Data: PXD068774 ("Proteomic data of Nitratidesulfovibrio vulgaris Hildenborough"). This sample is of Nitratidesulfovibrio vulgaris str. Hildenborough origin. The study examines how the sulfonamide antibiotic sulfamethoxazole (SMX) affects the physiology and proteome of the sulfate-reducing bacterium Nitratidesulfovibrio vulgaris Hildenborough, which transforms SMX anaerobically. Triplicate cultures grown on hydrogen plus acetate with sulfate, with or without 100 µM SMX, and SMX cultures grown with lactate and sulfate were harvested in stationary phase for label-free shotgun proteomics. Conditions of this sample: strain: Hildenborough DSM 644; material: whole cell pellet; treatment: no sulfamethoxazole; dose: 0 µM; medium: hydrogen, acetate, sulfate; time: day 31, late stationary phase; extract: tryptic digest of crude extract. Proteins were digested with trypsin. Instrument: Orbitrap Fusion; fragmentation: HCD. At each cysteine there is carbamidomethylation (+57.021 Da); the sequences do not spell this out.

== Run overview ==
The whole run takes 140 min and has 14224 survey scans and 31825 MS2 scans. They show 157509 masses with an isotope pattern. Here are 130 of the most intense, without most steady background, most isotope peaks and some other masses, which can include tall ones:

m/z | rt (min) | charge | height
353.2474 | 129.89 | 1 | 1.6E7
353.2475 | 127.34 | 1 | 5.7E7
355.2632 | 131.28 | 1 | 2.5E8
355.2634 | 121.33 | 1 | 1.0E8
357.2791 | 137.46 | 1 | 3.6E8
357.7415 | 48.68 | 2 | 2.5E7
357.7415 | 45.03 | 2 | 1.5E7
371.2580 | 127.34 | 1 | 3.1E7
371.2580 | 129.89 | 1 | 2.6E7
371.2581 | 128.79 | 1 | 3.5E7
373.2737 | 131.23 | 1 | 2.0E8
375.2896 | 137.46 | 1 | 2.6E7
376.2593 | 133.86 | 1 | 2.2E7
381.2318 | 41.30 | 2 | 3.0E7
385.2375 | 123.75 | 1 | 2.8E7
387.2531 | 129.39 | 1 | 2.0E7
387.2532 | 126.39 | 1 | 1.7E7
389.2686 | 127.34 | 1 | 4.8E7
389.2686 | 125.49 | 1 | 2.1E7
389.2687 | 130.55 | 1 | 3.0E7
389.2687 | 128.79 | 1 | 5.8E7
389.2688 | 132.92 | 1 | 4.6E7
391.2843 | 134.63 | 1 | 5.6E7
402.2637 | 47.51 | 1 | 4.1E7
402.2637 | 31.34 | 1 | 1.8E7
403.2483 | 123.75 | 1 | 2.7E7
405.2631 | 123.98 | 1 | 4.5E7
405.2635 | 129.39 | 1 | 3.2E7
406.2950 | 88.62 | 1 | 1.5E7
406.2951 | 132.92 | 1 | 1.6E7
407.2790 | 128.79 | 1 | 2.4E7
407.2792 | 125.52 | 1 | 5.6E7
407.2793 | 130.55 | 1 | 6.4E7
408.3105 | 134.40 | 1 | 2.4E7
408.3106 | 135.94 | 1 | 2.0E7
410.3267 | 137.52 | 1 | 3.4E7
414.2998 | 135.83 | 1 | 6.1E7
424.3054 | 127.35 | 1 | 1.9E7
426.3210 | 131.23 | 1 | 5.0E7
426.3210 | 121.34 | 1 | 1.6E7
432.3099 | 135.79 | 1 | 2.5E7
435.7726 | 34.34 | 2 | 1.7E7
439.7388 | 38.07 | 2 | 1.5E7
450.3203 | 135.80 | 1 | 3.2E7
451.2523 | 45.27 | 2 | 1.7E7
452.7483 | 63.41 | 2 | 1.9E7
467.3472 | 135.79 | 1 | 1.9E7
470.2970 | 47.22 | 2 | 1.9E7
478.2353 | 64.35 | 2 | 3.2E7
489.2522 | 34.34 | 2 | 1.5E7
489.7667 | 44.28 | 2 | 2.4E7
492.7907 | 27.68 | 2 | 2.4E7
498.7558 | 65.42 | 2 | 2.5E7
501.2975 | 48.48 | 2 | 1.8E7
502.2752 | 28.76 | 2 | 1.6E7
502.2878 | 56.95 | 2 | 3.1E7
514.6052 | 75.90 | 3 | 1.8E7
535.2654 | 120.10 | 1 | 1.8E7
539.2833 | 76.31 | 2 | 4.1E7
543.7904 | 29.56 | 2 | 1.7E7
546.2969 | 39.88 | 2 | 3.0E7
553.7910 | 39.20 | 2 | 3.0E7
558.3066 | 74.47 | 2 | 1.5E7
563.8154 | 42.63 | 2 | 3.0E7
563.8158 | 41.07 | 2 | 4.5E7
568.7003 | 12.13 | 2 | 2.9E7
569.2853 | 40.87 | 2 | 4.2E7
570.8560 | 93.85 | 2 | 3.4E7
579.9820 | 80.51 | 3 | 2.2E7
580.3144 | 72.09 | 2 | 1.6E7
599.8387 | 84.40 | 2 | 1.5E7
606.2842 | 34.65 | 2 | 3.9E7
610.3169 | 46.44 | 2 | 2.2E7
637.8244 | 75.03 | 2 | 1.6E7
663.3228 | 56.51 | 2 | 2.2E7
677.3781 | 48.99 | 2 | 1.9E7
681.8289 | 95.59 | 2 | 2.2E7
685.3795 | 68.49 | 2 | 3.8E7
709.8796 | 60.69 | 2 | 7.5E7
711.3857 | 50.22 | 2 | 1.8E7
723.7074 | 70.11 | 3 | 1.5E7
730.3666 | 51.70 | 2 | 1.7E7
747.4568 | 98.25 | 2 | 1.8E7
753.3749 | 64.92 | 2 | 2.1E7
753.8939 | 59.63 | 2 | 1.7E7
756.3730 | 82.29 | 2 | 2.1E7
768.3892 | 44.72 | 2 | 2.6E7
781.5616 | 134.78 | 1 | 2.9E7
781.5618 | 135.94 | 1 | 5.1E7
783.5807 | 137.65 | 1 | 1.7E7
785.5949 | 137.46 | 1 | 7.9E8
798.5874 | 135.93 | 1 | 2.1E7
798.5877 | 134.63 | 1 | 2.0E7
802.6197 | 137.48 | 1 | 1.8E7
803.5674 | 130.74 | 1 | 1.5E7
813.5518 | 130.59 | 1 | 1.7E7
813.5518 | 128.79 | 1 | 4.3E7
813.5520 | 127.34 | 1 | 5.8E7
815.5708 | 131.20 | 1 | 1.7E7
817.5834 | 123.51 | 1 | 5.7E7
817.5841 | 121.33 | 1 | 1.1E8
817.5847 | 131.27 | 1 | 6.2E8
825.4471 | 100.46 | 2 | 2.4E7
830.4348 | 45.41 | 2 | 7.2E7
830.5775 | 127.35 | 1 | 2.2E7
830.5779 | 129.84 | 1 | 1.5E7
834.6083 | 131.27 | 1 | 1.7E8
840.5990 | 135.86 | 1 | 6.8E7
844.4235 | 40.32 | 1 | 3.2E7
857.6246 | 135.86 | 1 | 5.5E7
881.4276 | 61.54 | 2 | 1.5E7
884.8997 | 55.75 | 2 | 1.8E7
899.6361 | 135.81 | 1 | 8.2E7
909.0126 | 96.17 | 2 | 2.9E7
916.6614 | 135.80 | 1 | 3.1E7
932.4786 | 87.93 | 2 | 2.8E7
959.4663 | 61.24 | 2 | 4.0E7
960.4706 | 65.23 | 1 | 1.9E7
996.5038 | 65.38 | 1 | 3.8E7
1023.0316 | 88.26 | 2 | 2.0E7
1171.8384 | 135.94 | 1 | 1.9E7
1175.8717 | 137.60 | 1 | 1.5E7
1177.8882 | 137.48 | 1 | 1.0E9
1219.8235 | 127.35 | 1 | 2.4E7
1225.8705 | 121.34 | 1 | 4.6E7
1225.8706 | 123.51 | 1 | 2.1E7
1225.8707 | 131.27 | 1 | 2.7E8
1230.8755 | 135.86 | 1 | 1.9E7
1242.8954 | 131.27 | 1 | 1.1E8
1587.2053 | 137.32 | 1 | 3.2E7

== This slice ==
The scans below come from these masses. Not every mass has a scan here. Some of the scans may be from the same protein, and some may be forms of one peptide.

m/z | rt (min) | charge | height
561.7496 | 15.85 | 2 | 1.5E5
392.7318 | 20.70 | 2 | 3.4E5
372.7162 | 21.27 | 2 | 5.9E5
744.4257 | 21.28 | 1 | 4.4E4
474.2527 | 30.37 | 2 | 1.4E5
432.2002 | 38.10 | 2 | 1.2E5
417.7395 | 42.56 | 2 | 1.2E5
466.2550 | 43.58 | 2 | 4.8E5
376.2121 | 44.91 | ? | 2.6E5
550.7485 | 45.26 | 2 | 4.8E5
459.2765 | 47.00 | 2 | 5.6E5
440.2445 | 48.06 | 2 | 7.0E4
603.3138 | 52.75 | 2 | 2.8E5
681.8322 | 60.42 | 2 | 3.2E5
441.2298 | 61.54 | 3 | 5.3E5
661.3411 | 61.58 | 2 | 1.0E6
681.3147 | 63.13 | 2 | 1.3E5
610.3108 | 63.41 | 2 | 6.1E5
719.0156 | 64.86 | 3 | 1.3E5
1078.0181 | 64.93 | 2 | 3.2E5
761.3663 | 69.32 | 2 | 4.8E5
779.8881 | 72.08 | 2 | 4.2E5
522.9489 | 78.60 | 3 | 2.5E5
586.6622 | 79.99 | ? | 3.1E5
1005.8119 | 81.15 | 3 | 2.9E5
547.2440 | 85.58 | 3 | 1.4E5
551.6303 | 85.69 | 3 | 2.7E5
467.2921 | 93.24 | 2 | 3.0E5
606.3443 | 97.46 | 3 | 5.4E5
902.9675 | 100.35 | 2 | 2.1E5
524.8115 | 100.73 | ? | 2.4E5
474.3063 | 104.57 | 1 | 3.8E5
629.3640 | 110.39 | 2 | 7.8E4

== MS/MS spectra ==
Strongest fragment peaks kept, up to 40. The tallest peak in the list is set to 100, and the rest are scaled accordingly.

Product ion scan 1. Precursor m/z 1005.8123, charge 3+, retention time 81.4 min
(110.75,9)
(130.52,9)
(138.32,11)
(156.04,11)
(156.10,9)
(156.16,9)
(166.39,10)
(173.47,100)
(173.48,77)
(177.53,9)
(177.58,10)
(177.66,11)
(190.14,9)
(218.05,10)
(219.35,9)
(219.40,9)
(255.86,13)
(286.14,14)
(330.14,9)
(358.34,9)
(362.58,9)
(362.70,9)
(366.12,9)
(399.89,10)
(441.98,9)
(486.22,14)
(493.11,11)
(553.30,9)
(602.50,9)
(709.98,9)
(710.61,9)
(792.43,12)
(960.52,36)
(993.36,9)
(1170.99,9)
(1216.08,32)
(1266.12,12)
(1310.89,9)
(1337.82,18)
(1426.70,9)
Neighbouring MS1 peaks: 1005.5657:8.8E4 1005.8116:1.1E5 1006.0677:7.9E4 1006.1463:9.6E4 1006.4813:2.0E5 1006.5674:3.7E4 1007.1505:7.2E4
Suggested sequence: DVAAEVGGSGGGRPDMAQAGGTNPAGIDAAFAK
Est. probability: 0.60
Source protein: Alanine--tRNA ligase (alaS, P61700), if the peptide is right
Annotation: 792.43 y8, 960.52 y10, 1216.08 y27^2+, 286.14 b3, 486.22 b5

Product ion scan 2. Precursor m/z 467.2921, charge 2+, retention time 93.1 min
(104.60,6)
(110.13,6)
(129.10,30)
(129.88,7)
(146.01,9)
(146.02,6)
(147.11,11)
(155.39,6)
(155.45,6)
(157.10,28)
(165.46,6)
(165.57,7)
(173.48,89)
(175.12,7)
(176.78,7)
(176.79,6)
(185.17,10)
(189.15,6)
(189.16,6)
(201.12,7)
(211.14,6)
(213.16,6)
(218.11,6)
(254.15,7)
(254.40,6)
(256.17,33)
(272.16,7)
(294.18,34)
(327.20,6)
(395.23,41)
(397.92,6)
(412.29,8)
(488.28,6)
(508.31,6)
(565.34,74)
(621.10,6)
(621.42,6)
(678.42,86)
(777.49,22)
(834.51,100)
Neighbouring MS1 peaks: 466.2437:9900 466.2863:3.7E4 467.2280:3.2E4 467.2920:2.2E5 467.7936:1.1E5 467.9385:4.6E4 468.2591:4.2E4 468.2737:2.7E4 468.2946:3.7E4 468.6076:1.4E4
Suggested sequence: VGVLGLTFK
Est. probability: 0.99
Source protein: UDP-glucose/GDP-mannose dehydrogenase family protein (DVU_3176, Q725J7)
Annotation: 147.11 y1, 294.18 y2, 395.23 y3, 508.31 y4, 565.34 y5, 678.42 y6, 777.49 y7, 834.51 y8, 157.10 b2, 256.17 b3, 129.10 a2, 185.17 int(VL-CO), 213.16 int(VL), 254.15 int(GLT-H2O), 272.16 int(GLT), 327.20 int(GVLG)

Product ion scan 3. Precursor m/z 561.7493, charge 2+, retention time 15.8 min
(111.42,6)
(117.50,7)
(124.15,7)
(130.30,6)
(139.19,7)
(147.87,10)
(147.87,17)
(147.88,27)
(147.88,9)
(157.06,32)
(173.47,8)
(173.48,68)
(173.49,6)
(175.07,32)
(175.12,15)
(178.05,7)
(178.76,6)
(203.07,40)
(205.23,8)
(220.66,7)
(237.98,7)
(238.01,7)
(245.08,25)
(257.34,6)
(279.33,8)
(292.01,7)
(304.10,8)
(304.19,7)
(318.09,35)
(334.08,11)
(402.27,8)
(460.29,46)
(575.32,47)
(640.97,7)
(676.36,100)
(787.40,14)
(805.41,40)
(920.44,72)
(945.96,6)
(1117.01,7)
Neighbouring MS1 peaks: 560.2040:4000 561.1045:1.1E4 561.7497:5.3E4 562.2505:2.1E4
Suggested sequence: SDDETDTALR
Est. probability: 0.99
Source protein: Alanine--tRNA ligase (alaS, P61700)
Annotation: 175.12 y1, 460.29 y4, 575.32 y5, 676.36 y6, 805.41 y7, 920.44 y8, 203.07 b2, 318.09 b3, 787.40 y7-H2O, 175.07 a2, 245.08 int(DE)

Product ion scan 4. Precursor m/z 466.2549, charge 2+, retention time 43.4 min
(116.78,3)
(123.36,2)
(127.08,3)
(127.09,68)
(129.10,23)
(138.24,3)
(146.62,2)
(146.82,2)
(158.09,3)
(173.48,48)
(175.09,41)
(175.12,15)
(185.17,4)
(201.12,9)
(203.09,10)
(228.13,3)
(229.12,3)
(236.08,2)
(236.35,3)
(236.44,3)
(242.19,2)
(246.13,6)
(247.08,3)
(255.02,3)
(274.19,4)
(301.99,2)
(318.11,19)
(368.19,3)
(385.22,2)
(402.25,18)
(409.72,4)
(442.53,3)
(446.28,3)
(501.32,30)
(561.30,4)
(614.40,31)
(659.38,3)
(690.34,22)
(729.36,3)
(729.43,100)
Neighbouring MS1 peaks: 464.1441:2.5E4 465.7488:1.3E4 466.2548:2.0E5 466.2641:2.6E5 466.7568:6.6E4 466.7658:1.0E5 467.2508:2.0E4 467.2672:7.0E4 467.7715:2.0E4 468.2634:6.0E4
Suggested sequence: AMDLVQVR
Est. probability: 0.99
Source protein: UDP-glucose/GDP-mannose dehydrogenase family protein (DVU_3176, Q725J7)
Annotation: 175.12 y1, 274.19 y2, 402.25 y3, 501.32 y4, 614.40 y5, 729.43 y6, 203.09 b2, 318.11 b3, 158.09 y1-NH3, 385.22 y3-NH3, 175.09 a2, 201.12 int(DL-CO), 228.13 int(VQ), 229.12 int(DL), 247.08 int(MD)

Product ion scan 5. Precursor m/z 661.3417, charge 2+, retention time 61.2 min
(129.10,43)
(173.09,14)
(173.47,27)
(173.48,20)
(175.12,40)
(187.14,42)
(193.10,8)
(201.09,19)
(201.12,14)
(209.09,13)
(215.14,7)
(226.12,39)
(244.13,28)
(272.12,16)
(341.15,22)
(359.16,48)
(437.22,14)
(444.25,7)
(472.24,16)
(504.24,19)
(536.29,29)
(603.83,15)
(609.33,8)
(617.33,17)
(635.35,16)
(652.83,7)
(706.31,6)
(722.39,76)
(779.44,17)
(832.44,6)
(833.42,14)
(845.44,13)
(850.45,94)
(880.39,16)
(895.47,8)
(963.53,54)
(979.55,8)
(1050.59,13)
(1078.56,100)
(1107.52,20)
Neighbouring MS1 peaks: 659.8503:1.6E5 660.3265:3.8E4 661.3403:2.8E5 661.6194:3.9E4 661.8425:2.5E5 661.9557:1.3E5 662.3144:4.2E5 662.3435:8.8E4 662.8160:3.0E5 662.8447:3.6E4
Suggested sequence: DKDIQSVVFDR
Est. probability: 0.99
Source protein: Large ribosomal subunit protein uL18 (rplR, Q72CG4)
Annotation: 175.12 y1, 437.22 y3, 536.29 y4, 635.35 y5, 722.39 y6, 850.45 y7, 963.53 y8, 1078.56 y9, 603.83 y10^2+, 244.13 b2, 359.16 b3, 472.24 b4, 832.44 y7-H2O, 833.42 y7-NH3, 226.12 b2-H2O, 341.15 b3-H2O, 444.25 a4, 652.83 precursor-NH3^2+

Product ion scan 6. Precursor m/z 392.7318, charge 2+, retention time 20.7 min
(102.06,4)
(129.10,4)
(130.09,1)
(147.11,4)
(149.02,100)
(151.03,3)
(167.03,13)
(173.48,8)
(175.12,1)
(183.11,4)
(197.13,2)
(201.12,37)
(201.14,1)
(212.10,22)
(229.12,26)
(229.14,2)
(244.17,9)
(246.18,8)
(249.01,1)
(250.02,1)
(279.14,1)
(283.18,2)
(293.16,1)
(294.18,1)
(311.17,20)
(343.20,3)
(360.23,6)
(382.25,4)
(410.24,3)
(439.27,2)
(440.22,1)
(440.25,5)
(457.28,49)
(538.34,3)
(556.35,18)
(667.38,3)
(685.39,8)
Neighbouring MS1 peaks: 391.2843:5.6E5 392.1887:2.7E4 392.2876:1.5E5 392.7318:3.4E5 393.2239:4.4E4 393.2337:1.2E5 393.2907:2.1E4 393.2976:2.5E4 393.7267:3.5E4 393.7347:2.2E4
Suggested sequence: VEVPNVK
Est. probability: 0.99
Source protein: Alanine--tRNA ligase (alaS, P61700)
Annotation: 147.11 y1, 246.18 y2, 360.23 y3, 457.28 y4, 229.14 y4^2+, 556.35 y5, 685.39 y6, 343.20 y6^2+, 229.12 b2, 129.10 y1-H2O, 130.09 y1-NH3, 439.27 y4-H2O, 440.25 y4-NH3, 667.38 y6-H2O, 201.12 a2, 197.13 int(VP), 212.10 int(PN), 311.17 int(VPN), 410.24 int(VPNV), 440.22 int(EVPN), 102.06 immonium E

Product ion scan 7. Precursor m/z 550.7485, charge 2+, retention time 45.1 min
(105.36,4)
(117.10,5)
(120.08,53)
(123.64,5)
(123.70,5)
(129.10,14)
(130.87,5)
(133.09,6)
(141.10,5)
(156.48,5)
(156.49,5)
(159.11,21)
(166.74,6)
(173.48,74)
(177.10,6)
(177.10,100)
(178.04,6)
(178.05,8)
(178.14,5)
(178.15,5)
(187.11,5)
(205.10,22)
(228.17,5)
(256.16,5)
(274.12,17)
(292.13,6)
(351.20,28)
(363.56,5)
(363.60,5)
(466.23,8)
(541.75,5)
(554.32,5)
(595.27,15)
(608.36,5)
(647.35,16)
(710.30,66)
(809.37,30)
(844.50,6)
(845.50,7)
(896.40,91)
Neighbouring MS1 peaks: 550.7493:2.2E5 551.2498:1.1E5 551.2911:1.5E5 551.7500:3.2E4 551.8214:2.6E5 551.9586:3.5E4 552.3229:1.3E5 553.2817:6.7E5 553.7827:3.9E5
Suggested sequence: GFSVDEDGFK
Est. probability: 0.99
Source protein: Alanine--tRNA ligase (alaS, P61700)
Annotation: 351.20 y3, 466.23 y4, 595.27 y5, 710.30 y6, 809.37 y7, 896.40 y8, 205.10 b2, 292.13 b3, 129.10 y1-H2O, 274.12 b3-H2O, 177.10 a2, 541.75 precursor-H2O^2+, 159.11 int(SV-CO), 187.11 int(SV), 120.08 immonium F

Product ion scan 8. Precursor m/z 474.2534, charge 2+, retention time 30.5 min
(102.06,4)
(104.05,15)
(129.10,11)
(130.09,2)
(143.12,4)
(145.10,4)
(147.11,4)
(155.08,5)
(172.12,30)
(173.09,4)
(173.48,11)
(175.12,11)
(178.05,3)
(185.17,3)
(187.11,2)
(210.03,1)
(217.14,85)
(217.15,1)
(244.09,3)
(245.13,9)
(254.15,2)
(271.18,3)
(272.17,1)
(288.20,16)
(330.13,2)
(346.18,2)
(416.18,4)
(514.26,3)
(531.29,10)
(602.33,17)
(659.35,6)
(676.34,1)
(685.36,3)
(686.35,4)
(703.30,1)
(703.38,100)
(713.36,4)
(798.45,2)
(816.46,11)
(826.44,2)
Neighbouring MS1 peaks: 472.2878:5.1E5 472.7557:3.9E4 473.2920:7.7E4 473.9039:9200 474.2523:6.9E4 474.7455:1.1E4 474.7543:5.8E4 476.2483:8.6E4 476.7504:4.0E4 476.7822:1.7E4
Suggested sequence: MITANEIR
Est. probability: 0.99
Source protein: Alanine--tRNA ligase (alaS, P61700)
Annotation: 175.12 y1, 288.20 y2, 531.29 y4, 602.33 y5, 703.38 y6, 816.46 y7, 245.13 b2, 346.18 b3, 271.18 y2-NH3, 514.26 y4-NH3, 685.36 y6-H2O, 686.35 y6-NH3, 798.45 y7-H2O, 217.14 a2, 145.10 int(TA-CO), 155.08 int(TA-H2O), 173.09 int(TA), 244.09 int(NE), 416.18 int(TANE), 102.06 immonium E, 104.05 immonium M

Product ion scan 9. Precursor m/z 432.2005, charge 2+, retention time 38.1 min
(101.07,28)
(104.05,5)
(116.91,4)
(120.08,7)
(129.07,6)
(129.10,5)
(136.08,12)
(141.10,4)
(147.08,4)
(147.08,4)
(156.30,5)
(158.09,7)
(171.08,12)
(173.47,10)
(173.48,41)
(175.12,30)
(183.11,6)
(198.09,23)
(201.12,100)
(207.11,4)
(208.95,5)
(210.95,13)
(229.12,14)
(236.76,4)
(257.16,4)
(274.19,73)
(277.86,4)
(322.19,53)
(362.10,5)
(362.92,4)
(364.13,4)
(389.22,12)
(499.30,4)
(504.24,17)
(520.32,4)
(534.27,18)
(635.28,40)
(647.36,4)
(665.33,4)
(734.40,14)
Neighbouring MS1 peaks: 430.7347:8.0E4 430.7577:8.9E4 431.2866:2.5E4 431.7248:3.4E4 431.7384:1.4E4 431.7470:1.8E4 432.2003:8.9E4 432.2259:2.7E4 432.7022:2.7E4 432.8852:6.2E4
Suggested sequence: DLMDDVR
Est. probability: 0.99
Source protein: Alanine--tRNA ligase (alaS, P61700)
Annotation: 175.12 y1, 274.19 y2, 389.22 y3, 504.24 y4, 635.28 y5, 229.12 b2, 158.09 y1-NH3, 257.16 y2-NH3, 201.12 a2, 362.10 int(MDD), 104.05 immonium M

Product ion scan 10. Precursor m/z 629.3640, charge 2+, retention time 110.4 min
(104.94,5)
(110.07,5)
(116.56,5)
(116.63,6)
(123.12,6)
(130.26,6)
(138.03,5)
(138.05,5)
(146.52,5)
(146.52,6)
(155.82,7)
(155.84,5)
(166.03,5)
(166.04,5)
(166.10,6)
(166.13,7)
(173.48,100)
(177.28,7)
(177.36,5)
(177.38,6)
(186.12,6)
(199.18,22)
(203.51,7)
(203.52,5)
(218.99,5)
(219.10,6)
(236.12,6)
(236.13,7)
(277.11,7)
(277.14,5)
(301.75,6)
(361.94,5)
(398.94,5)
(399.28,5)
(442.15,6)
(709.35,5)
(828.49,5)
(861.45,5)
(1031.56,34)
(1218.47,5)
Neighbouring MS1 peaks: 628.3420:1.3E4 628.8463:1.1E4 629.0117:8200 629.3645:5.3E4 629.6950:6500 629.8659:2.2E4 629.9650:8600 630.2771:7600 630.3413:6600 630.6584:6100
Suggested sequence: LIGLTDTFLHK
Est. probability: 0.60
Source protein: Alanine--tRNA ligase (alaS, P61700), if the peptide is right
Annotation: 861.45 y7, 1031.56 y9, 199.18 a2, 110.07 immonium H

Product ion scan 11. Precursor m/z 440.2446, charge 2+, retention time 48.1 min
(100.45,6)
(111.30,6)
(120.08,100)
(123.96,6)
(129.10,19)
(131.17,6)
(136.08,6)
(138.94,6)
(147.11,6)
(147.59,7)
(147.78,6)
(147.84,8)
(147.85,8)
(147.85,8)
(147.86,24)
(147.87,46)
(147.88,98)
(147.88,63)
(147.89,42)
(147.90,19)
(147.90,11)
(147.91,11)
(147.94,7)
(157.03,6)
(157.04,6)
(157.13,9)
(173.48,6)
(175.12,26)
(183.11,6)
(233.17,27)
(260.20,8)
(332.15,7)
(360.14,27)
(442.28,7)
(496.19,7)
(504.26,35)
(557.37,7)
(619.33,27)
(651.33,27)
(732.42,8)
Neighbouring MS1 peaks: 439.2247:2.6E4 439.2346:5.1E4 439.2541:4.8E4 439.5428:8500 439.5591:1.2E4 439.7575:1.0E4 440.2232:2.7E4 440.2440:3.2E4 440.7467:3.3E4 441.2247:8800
Suggested sequence: FLTEELK
Est. probability: 0.70
Source protein: Alanine--tRNA ligase (alaS, P61700), if the peptide is right
Annotation: 147.11 y1, 260.20 y2, 619.33 y5, 732.42 y6, 129.10 y1-H2O, 233.17 a2, 360.14 int(TEE), 120.08 immonium F

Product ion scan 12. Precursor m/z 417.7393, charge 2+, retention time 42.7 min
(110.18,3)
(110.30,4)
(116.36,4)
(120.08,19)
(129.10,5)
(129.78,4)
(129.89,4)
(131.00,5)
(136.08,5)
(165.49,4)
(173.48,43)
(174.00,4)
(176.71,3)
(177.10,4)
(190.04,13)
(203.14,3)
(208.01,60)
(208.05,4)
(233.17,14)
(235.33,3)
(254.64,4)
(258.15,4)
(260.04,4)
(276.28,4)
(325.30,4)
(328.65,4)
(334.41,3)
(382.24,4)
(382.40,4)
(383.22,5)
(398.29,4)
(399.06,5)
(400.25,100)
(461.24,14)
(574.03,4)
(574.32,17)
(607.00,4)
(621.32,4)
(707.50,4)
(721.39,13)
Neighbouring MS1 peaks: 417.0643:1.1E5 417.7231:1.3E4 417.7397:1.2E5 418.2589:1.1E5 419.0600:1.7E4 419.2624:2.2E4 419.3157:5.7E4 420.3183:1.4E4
Suggested sequence: IFLGQEK
Est. probability: 0.75
Source protein: Alanine--tRNA ligase (alaS, P61700), if the peptide is right
Annotation: 461.24 y4, 574.32 y5, 721.39 y6, 129.10 y1-H2O, 258.15 y2-H2O, 233.17 a2, 120.08 immonium F

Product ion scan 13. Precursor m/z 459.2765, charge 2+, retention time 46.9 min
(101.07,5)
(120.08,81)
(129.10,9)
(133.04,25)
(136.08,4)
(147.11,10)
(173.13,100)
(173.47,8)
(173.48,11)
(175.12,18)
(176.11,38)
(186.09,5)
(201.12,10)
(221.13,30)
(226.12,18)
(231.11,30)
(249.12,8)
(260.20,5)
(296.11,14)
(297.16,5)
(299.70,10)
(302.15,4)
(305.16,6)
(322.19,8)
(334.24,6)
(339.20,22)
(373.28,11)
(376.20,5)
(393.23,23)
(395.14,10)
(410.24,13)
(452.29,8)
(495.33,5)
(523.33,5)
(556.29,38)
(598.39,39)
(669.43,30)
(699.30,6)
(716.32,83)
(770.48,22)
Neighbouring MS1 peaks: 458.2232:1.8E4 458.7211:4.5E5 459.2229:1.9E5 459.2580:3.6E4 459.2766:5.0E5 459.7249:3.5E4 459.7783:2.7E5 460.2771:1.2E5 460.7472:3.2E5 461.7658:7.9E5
Suggested sequence: FTAPQLIK
Est. probability: 0.99
Source protein: Alanine--tRNA ligase (alaS, P61700)
Annotation: 147.11 y1, 260.20 y2, 373.28 y3, 598.39 y5, 299.70 y5^2+, 669.43 y6, 770.48 y7, 249.12 b2, 129.10 y1-H2O, 231.11 b2-H2O, 302.15 b3-H2O, 221.13 a2, 297.16 int(APQ), 339.20 int(PQL), 410.24 int(APQL), 452.29 int(PQLI), 101.07 immonium Q, 120.08 immonium F

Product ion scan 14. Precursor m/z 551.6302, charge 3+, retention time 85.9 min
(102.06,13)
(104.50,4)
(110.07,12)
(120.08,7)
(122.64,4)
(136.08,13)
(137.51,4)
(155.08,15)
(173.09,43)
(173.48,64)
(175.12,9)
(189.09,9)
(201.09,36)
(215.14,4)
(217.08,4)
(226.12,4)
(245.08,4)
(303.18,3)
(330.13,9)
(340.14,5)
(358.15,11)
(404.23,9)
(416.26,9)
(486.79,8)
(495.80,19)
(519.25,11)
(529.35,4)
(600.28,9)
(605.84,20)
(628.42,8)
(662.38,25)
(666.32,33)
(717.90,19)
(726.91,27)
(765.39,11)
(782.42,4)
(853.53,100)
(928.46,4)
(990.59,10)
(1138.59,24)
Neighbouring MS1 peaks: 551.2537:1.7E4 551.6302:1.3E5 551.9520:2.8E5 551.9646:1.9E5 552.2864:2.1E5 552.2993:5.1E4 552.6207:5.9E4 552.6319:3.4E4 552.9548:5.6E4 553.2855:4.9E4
Suggested sequence: AEELGYHPQVILAGR
Est. probability: 0.99
Source protein: UDP-glucose/GDP-mannose dehydrogenase family protein (DVU_3176, Q725J7)
Annotation: 175.12 y1, 303.18 y3, 416.26 y4, 529.35 y5, 628.42 y6, 853.53 y8, 990.59 y9, 495.80 y9^2+, 605.84 y11^2+, 662.38 y12^2+, 726.91 y13^2+, 201.09 b2, 330.13 b3, 717.90 y13-H2O^2+, 782.42 y14-H2O^2+, 173.09 a2, 226.12 int(PQ), 358.15 int(GYH), 102.06 immonium E, 110.07 immonium H, 136.08 immonium Y
Another precursor seems to contribute: ICNKPLYVFDQTR, charge 3, m/z 551.95; its peaks: 404.23 y3, 519.25 y4, 666.32 y5, 765.39 y6, 928.46 y7, 1138.59 y9

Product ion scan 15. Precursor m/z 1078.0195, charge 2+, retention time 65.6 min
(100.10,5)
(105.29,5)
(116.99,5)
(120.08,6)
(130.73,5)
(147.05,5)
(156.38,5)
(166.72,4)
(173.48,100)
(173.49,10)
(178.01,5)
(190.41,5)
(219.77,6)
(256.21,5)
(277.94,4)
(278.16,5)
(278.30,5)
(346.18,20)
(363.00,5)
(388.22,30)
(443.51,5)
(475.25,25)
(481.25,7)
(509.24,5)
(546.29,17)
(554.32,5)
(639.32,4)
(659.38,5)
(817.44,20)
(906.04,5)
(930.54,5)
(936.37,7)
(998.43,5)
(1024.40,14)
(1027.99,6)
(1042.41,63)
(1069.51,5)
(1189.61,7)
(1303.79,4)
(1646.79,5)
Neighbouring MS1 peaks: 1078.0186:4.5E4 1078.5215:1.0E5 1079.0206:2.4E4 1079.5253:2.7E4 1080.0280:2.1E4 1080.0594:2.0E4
Suggested sequence: TPFYGASGGQSGDIGTIASPSGK
Est. probability: 0.90
Source protein: Alanine--tRNA ligase (alaS, P61700)
Annotation: 388.22 y4, 475.25 y5, 546.29 y6, 659.38 y7, 817.44 y9, 930.54 y10, 1189.61 y13, 1646.79 y19, 346.18 b3, 509.24 b4, 481.25 a4, 1069.51 precursor-NH3^2+, 120.08 immonium F

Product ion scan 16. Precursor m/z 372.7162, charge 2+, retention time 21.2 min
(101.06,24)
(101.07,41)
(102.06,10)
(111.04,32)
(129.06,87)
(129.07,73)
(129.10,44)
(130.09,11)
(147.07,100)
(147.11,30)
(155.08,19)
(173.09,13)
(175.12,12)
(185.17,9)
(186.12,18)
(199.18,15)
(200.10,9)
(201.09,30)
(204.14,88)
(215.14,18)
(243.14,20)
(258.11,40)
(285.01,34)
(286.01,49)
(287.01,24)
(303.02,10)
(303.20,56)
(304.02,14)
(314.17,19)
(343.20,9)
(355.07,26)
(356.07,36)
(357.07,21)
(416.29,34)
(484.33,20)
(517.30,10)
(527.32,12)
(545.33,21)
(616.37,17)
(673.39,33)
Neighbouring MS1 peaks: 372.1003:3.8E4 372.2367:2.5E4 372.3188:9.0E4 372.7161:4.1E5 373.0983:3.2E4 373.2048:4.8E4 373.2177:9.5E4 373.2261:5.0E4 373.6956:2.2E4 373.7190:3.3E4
Suggested sequence: AGAELVGK
Est. probability: 0.99
Source protein: Large ribosomal subunit protein uL18 (rplR, Q72CG4)
Annotation: 147.11 y1, 204.14 y2, 303.20 y3, 416.29 y4, 545.33 y5, 616.37 y6, 673.39 y7, 129.07 b2, 200.10 b3, 129.10 y1-H2O, 130.09 y1-NH3, 186.12 y2-H2O, 527.32 y5-H2O, 101.07 a2, 258.11 int(GAE), 314.17 int(AEL), 102.06 immonium E

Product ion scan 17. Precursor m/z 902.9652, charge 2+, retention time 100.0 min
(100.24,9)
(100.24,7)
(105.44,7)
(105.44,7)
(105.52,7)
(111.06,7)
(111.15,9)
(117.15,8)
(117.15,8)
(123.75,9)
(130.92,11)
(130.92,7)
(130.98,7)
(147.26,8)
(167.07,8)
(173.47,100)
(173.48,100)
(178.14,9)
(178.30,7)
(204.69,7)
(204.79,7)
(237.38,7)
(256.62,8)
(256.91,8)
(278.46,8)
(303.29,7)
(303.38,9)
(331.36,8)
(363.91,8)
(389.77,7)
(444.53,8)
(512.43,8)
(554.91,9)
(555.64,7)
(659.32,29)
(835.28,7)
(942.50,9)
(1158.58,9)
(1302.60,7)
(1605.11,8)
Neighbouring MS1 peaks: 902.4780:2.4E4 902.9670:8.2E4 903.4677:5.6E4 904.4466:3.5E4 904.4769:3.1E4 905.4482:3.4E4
Suggested sequence: AIAFMITDGILPSNEGR
Est. probability: 0.60
Source protein: Alanine--tRNA ligase (alaS, P61700), if the peptide is right
Annotation: 659.32 y6, 942.50 y9, 1158.58 y11

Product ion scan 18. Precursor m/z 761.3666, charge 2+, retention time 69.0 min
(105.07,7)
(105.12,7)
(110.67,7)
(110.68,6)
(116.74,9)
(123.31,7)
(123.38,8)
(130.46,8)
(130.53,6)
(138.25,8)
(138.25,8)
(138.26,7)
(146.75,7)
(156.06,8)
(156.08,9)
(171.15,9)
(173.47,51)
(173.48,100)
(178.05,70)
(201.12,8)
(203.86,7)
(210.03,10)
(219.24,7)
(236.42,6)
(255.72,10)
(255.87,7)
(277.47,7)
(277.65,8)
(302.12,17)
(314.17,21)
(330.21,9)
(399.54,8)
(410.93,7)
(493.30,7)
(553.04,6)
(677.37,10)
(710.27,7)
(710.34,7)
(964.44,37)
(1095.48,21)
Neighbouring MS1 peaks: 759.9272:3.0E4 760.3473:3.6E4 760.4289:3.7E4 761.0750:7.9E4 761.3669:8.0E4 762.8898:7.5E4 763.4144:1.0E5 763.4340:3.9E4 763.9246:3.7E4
Suggested sequence: VVDIMGDDYPELR
Est. probability: 0.90
Source protein: Alanine--tRNA ligase (alaS, P61700)
Annotation: 677.37 y5, 964.44 y8, 1095.48 y9, 314.17 b3, 171.15 a2

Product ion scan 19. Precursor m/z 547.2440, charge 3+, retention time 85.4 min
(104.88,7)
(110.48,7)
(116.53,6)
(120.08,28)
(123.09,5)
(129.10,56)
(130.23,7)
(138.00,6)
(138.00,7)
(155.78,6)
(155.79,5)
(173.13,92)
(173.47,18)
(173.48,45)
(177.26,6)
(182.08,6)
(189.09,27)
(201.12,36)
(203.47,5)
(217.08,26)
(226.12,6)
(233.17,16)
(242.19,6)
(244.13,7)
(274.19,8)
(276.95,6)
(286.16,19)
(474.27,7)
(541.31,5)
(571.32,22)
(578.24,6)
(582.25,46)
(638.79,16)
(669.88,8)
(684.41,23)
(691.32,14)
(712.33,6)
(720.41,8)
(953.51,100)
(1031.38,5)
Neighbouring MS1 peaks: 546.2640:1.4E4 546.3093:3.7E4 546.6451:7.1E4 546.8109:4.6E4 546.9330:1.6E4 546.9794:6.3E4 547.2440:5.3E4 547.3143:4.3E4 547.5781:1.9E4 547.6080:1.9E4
Suggested sequence: SEFIGYDHLCGEGR
Est. probability: 0.90
Source protein: Alanine--tRNA ligase (alaS, P61700)
Annotation: 578.24 y5, 691.32 y6, 582.25 y10^2+, 638.79 y11^2+, 712.33 y12^2+, 217.08 b2, 189.09 a2, 120.08 immonium F

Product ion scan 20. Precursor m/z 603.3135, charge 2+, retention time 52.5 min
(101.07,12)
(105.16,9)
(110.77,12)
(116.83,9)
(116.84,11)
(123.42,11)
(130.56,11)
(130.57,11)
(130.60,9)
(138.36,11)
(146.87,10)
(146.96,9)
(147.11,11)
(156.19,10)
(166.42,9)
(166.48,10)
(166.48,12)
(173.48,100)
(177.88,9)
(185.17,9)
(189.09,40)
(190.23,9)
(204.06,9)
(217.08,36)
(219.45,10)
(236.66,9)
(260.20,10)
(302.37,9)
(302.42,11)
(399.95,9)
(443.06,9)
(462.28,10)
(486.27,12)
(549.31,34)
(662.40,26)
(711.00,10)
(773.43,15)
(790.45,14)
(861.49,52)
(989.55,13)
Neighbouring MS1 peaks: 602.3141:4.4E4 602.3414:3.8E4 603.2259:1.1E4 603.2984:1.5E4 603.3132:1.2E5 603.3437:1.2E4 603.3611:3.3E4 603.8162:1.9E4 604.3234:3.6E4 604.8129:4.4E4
Suggested sequence: SEQAQLSAMLK
Est. probability: 0.99
Source protein: Alanine--tRNA ligase (alaS, P61700)
Annotation: 147.11 y1, 260.20 y2, 462.28 y4, 549.31 y5, 662.40 y6, 790.45 y7, 861.49 y8, 989.55 y9, 217.08 b2, 773.43 y7-NH3, 486.27 y9-H2O^2+, 189.09 a2, 101.07 immonium Q

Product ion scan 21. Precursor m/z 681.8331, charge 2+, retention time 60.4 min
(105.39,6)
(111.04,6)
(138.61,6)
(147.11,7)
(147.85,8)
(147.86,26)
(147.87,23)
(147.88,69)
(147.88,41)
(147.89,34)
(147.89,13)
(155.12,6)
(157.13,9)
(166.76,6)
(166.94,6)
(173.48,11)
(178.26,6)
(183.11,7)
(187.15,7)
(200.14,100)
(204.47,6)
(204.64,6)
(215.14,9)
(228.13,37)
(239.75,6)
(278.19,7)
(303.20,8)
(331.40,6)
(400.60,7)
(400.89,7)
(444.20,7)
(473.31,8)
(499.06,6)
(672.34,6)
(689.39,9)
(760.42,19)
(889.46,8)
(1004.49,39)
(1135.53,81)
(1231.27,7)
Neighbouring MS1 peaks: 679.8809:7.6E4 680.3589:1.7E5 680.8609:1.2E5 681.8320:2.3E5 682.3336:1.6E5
Suggested sequence: NIMDEATDVAGVK
Est. probability: 0.99
Source protein: Alanine--tRNA ligase (alaS, P61700)
Annotation: 147.11 y1, 303.20 y3, 473.31 y5, 689.39 y7, 760.42 y8, 889.46 y9, 1004.49 y10, 1135.53 y11, 228.13 b2, 200.14 a2

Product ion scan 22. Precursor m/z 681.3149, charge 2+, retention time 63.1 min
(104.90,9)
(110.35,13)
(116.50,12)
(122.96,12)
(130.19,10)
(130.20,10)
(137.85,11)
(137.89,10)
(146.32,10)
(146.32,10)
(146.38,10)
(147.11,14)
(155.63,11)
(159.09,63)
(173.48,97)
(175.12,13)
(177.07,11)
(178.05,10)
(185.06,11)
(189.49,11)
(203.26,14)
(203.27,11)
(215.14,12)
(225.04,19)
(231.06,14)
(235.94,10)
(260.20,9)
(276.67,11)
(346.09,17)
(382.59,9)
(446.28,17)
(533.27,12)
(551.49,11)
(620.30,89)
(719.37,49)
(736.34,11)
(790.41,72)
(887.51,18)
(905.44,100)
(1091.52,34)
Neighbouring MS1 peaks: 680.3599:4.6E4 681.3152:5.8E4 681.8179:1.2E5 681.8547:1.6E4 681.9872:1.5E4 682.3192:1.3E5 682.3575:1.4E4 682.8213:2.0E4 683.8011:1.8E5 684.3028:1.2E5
Suggested sequence: DDDEAEQLWLK
Est. probability: 0.99
Source protein: Alanine--tRNA ligase (alaS, P61700)
Annotation: 147.11 y1, 260.20 y2, 446.28 y3, 887.51 y7, 231.06 b2, 346.09 b3, 159.09 immonium W
Another precursor seems to contribute: GDVWDAVSSVGDR, charge 2, m/z 681.82; its peaks: 175.12 y1, 533.27 y5, 620.30 y6, 719.37 y7, 790.41 y8, 905.44 y9, 1091.52 y10

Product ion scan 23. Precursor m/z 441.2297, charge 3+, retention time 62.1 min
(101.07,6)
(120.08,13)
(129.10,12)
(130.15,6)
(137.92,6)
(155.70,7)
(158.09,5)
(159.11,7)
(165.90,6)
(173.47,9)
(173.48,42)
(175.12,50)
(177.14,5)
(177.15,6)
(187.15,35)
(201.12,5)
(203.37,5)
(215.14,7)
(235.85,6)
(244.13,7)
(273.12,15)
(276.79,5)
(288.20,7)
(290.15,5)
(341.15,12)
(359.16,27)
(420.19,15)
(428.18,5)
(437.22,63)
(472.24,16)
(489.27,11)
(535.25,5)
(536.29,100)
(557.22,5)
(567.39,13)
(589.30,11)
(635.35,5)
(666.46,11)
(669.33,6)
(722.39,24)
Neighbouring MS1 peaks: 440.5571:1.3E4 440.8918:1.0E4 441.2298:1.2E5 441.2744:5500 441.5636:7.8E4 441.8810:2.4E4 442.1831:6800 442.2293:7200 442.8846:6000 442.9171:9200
Same neutral mass as scan 5, at another charge. Recurring here: scan 5's b2, b3, b4, y1, y3, y4, y5 and y6.
Suggested sequence: DKDIQSVVFDR
Est. probability: 0.99
Source protein: Large ribosomal subunit protein uL18 (rplR, Q72CG4)
Annotation: 175.12 y1, 290.15 y2, 437.22 y3, 536.29 y4, 635.35 y5, 722.39 y6, 244.13 b2, 359.16 b3, 472.24 b4, 158.09 y1-NH3, 273.12 y2-NH3, 420.19 y3-NH3, 341.15 b3-H2O, 669.33 b6-H2O, 101.07 immonium Q, 120.08 immonium F

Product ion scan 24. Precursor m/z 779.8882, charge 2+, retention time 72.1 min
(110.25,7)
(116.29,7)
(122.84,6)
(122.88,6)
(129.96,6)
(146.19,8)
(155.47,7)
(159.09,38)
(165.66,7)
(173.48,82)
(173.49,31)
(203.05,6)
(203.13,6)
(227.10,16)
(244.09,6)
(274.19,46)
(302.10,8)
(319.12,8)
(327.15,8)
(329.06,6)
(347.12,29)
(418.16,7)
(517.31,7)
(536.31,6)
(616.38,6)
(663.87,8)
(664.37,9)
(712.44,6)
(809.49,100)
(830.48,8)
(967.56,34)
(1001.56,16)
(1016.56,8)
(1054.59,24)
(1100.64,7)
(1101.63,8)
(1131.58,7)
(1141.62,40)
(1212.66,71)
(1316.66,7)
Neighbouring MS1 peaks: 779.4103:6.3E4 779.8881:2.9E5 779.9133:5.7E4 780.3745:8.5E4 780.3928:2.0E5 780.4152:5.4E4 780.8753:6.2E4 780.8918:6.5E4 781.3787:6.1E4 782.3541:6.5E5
Suggested sequence: WCASSGTPPLLDVR
Est. probability: 0.99
Source protein: UDP-glucose/GDP-mannose dehydrogenase family protein (DVU_3176, Q725J7)
Annotation: 274.19 y2, 712.44 y6, 809.49 y7, 967.56 y9, 1054.59 y10, 1141.62 y11, 1212.66 y12, 347.12 b2, 418.16 b3, 319.12 a2, 536.31 int(PPLLD), 159.09 immonium W

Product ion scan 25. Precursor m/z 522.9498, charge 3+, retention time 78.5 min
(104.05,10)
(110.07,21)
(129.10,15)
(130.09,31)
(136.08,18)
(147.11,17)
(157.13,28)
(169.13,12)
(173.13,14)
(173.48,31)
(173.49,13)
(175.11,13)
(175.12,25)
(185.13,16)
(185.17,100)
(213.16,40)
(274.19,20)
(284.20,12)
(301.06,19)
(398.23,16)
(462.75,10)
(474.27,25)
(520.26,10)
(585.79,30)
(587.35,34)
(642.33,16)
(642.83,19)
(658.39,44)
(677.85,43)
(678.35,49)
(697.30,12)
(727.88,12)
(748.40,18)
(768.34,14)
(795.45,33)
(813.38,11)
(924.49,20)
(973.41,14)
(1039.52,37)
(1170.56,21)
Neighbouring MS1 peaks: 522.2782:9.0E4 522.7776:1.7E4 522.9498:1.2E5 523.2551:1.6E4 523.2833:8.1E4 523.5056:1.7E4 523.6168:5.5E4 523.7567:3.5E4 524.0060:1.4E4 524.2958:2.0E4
Suggested sequence: IVALMDEHALAVER
Est. probability: 0.99
Source protein: Alanine--tRNA ligase (alaS, P61700)
Annotation: 175.12 y1, 474.27 y4, 587.35 y5, 658.39 y6, 795.45 y7, 398.23 y7^2+, 924.49 y8, 462.75 y8^2+, 1039.52 y9, 520.26 y9^2+, 1170.56 y10, 585.79 y10^2+, 642.33 y11^2+, 677.85 y12^2+, 213.16 b2, 284.20 b3, 185.17 a2, 157.13 int(AL-CO), 185.13 int(AL), 104.05 immonium M, 110.07 immonium H, 642.83 y11^2+ 13C, 678.35 y12^2+ 13C

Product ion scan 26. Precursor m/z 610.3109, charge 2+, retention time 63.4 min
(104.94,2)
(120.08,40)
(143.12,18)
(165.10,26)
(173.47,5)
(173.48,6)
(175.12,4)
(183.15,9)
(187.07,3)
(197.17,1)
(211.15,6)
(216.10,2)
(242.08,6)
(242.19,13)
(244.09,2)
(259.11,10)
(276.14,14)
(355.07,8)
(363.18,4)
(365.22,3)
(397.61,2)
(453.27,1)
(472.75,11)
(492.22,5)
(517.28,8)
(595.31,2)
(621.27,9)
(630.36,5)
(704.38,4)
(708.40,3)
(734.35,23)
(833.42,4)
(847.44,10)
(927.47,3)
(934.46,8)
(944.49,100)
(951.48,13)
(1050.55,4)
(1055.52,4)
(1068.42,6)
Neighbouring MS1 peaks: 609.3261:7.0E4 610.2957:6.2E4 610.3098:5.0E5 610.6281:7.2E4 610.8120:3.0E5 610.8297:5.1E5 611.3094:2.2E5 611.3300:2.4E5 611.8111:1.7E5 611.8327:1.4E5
Suggested sequence: FQPLLEEGMR
Est. probability: 0.99
Source protein: Alanine--tRNA ligase (alaS, P61700)
Annotation: 175.12 y1, 363.18 y3, 492.22 y4, 621.27 y5, 734.35 y6, 847.44 y7, 944.49 y8, 472.75 y8^2+, 276.14 b2, 927.47 y8-NH3, 1055.52 y9-NH3, 259.11 b2-NH3, 183.15 int(PL-CO), 187.07 int(EG), 211.15 int(PL), 453.27 int(PLLE), 120.08 immonium F

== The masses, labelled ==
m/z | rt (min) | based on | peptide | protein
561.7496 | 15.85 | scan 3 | SDDETDTALR | alaS
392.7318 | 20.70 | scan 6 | VEVPNVK | alaS
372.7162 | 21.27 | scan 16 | AGAELVGK | rplR
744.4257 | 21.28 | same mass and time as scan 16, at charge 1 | AGAELVGK | rplR
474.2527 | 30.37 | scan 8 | MITANEIR | alaS
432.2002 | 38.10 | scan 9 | DLMDDVR | alaS
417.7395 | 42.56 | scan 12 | IFLGQEK (uncertain) | alaS, if the peptide is right
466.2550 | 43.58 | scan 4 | AMDLVQVR | UDP-glucose/GDP-mannose dehydrogenase family protein (Q725J7)
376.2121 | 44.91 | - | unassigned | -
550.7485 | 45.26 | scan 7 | GFSVDEDGFK | alaS
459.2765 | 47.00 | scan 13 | FTAPQLIK | alaS
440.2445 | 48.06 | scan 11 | FLTEELK (uncertain) | alaS, if the peptide is right
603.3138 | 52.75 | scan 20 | SEQAQLSAMLK | alaS
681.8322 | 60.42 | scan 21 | NIMDEATDVAGVK | alaS
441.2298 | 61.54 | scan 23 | DKDIQSVVFDR | rplR
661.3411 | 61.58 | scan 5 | DKDIQSVVFDR | rplR
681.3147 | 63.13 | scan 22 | DDDEAEQLWLK | alaS
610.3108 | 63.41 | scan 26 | FQPLLEEGMR | alaS
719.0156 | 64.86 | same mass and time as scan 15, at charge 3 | TPFYGASGGQSGDIGTIASPSGK | alaS
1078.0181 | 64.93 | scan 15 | TPFYGASGGQSGDIGTIASPSGK | alaS
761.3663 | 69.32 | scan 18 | VVDIMGDDYPELR | alaS
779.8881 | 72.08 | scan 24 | WCASSGTPPLLDVR | UDP-glucose/GDP-mannose dehydrogenase family protein (Q725J7)
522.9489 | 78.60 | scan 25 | IVALMDEHALAVER | alaS
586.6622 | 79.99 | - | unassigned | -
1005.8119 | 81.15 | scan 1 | DVAAEVGGSGGGRPDMAQAGGTNPAGIDAAFAK (uncertain) | alaS, if the peptide is right
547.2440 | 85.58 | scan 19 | SEFIGYDHLCGEGR | alaS
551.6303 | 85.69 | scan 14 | AEELGYHPQVILAGR | UDP-glucose/GDP-mannose dehydrogenase family protein (Q725J7)
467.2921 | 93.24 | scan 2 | VGVLGLTFK | UDP-glucose/GDP-mannose dehydrogenase family protein (Q725J7)
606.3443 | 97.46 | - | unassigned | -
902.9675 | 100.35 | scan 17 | AIAFMITDGILPSNEGR (uncertain) | alaS, if the peptide is right
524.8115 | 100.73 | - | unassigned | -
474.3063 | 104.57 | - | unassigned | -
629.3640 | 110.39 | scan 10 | LIGLTDTFLHK (uncertain) | alaS, if the peptide is right

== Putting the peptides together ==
- Scans 2, 4, 14 and 24: 4 peptides of UDP-glucose/GDP-mannose dehydrogenase family protein (DVU_3176, Q725J7). These scans cover residues 280-294, 324-332, 400-407 and 409-422 of its 440 residues.
- Scans 3, 6, 7, 8, 9, 13, 15, 18, 19, 20, 21, 22, 25 and 26: 14 peptides of Alanine--tRNA ligase (alaS, P61700). These scans cover residues 1-8, 132-142, 268-277, 333-345, 415-424, 450-487, 501-523, 718-728, 766-778, 784-790, 794-800 and 832-839 of its 879 residues. Scans 1, 10, 11, 12 and 17 may belong here too.
- Scans 5, 16 and 23: 2 peptides of Large ribosomal subunit protein uL18 (rplR, Q72CG4). These scans cover residues 71-78 and 86-96 of its 119 residues.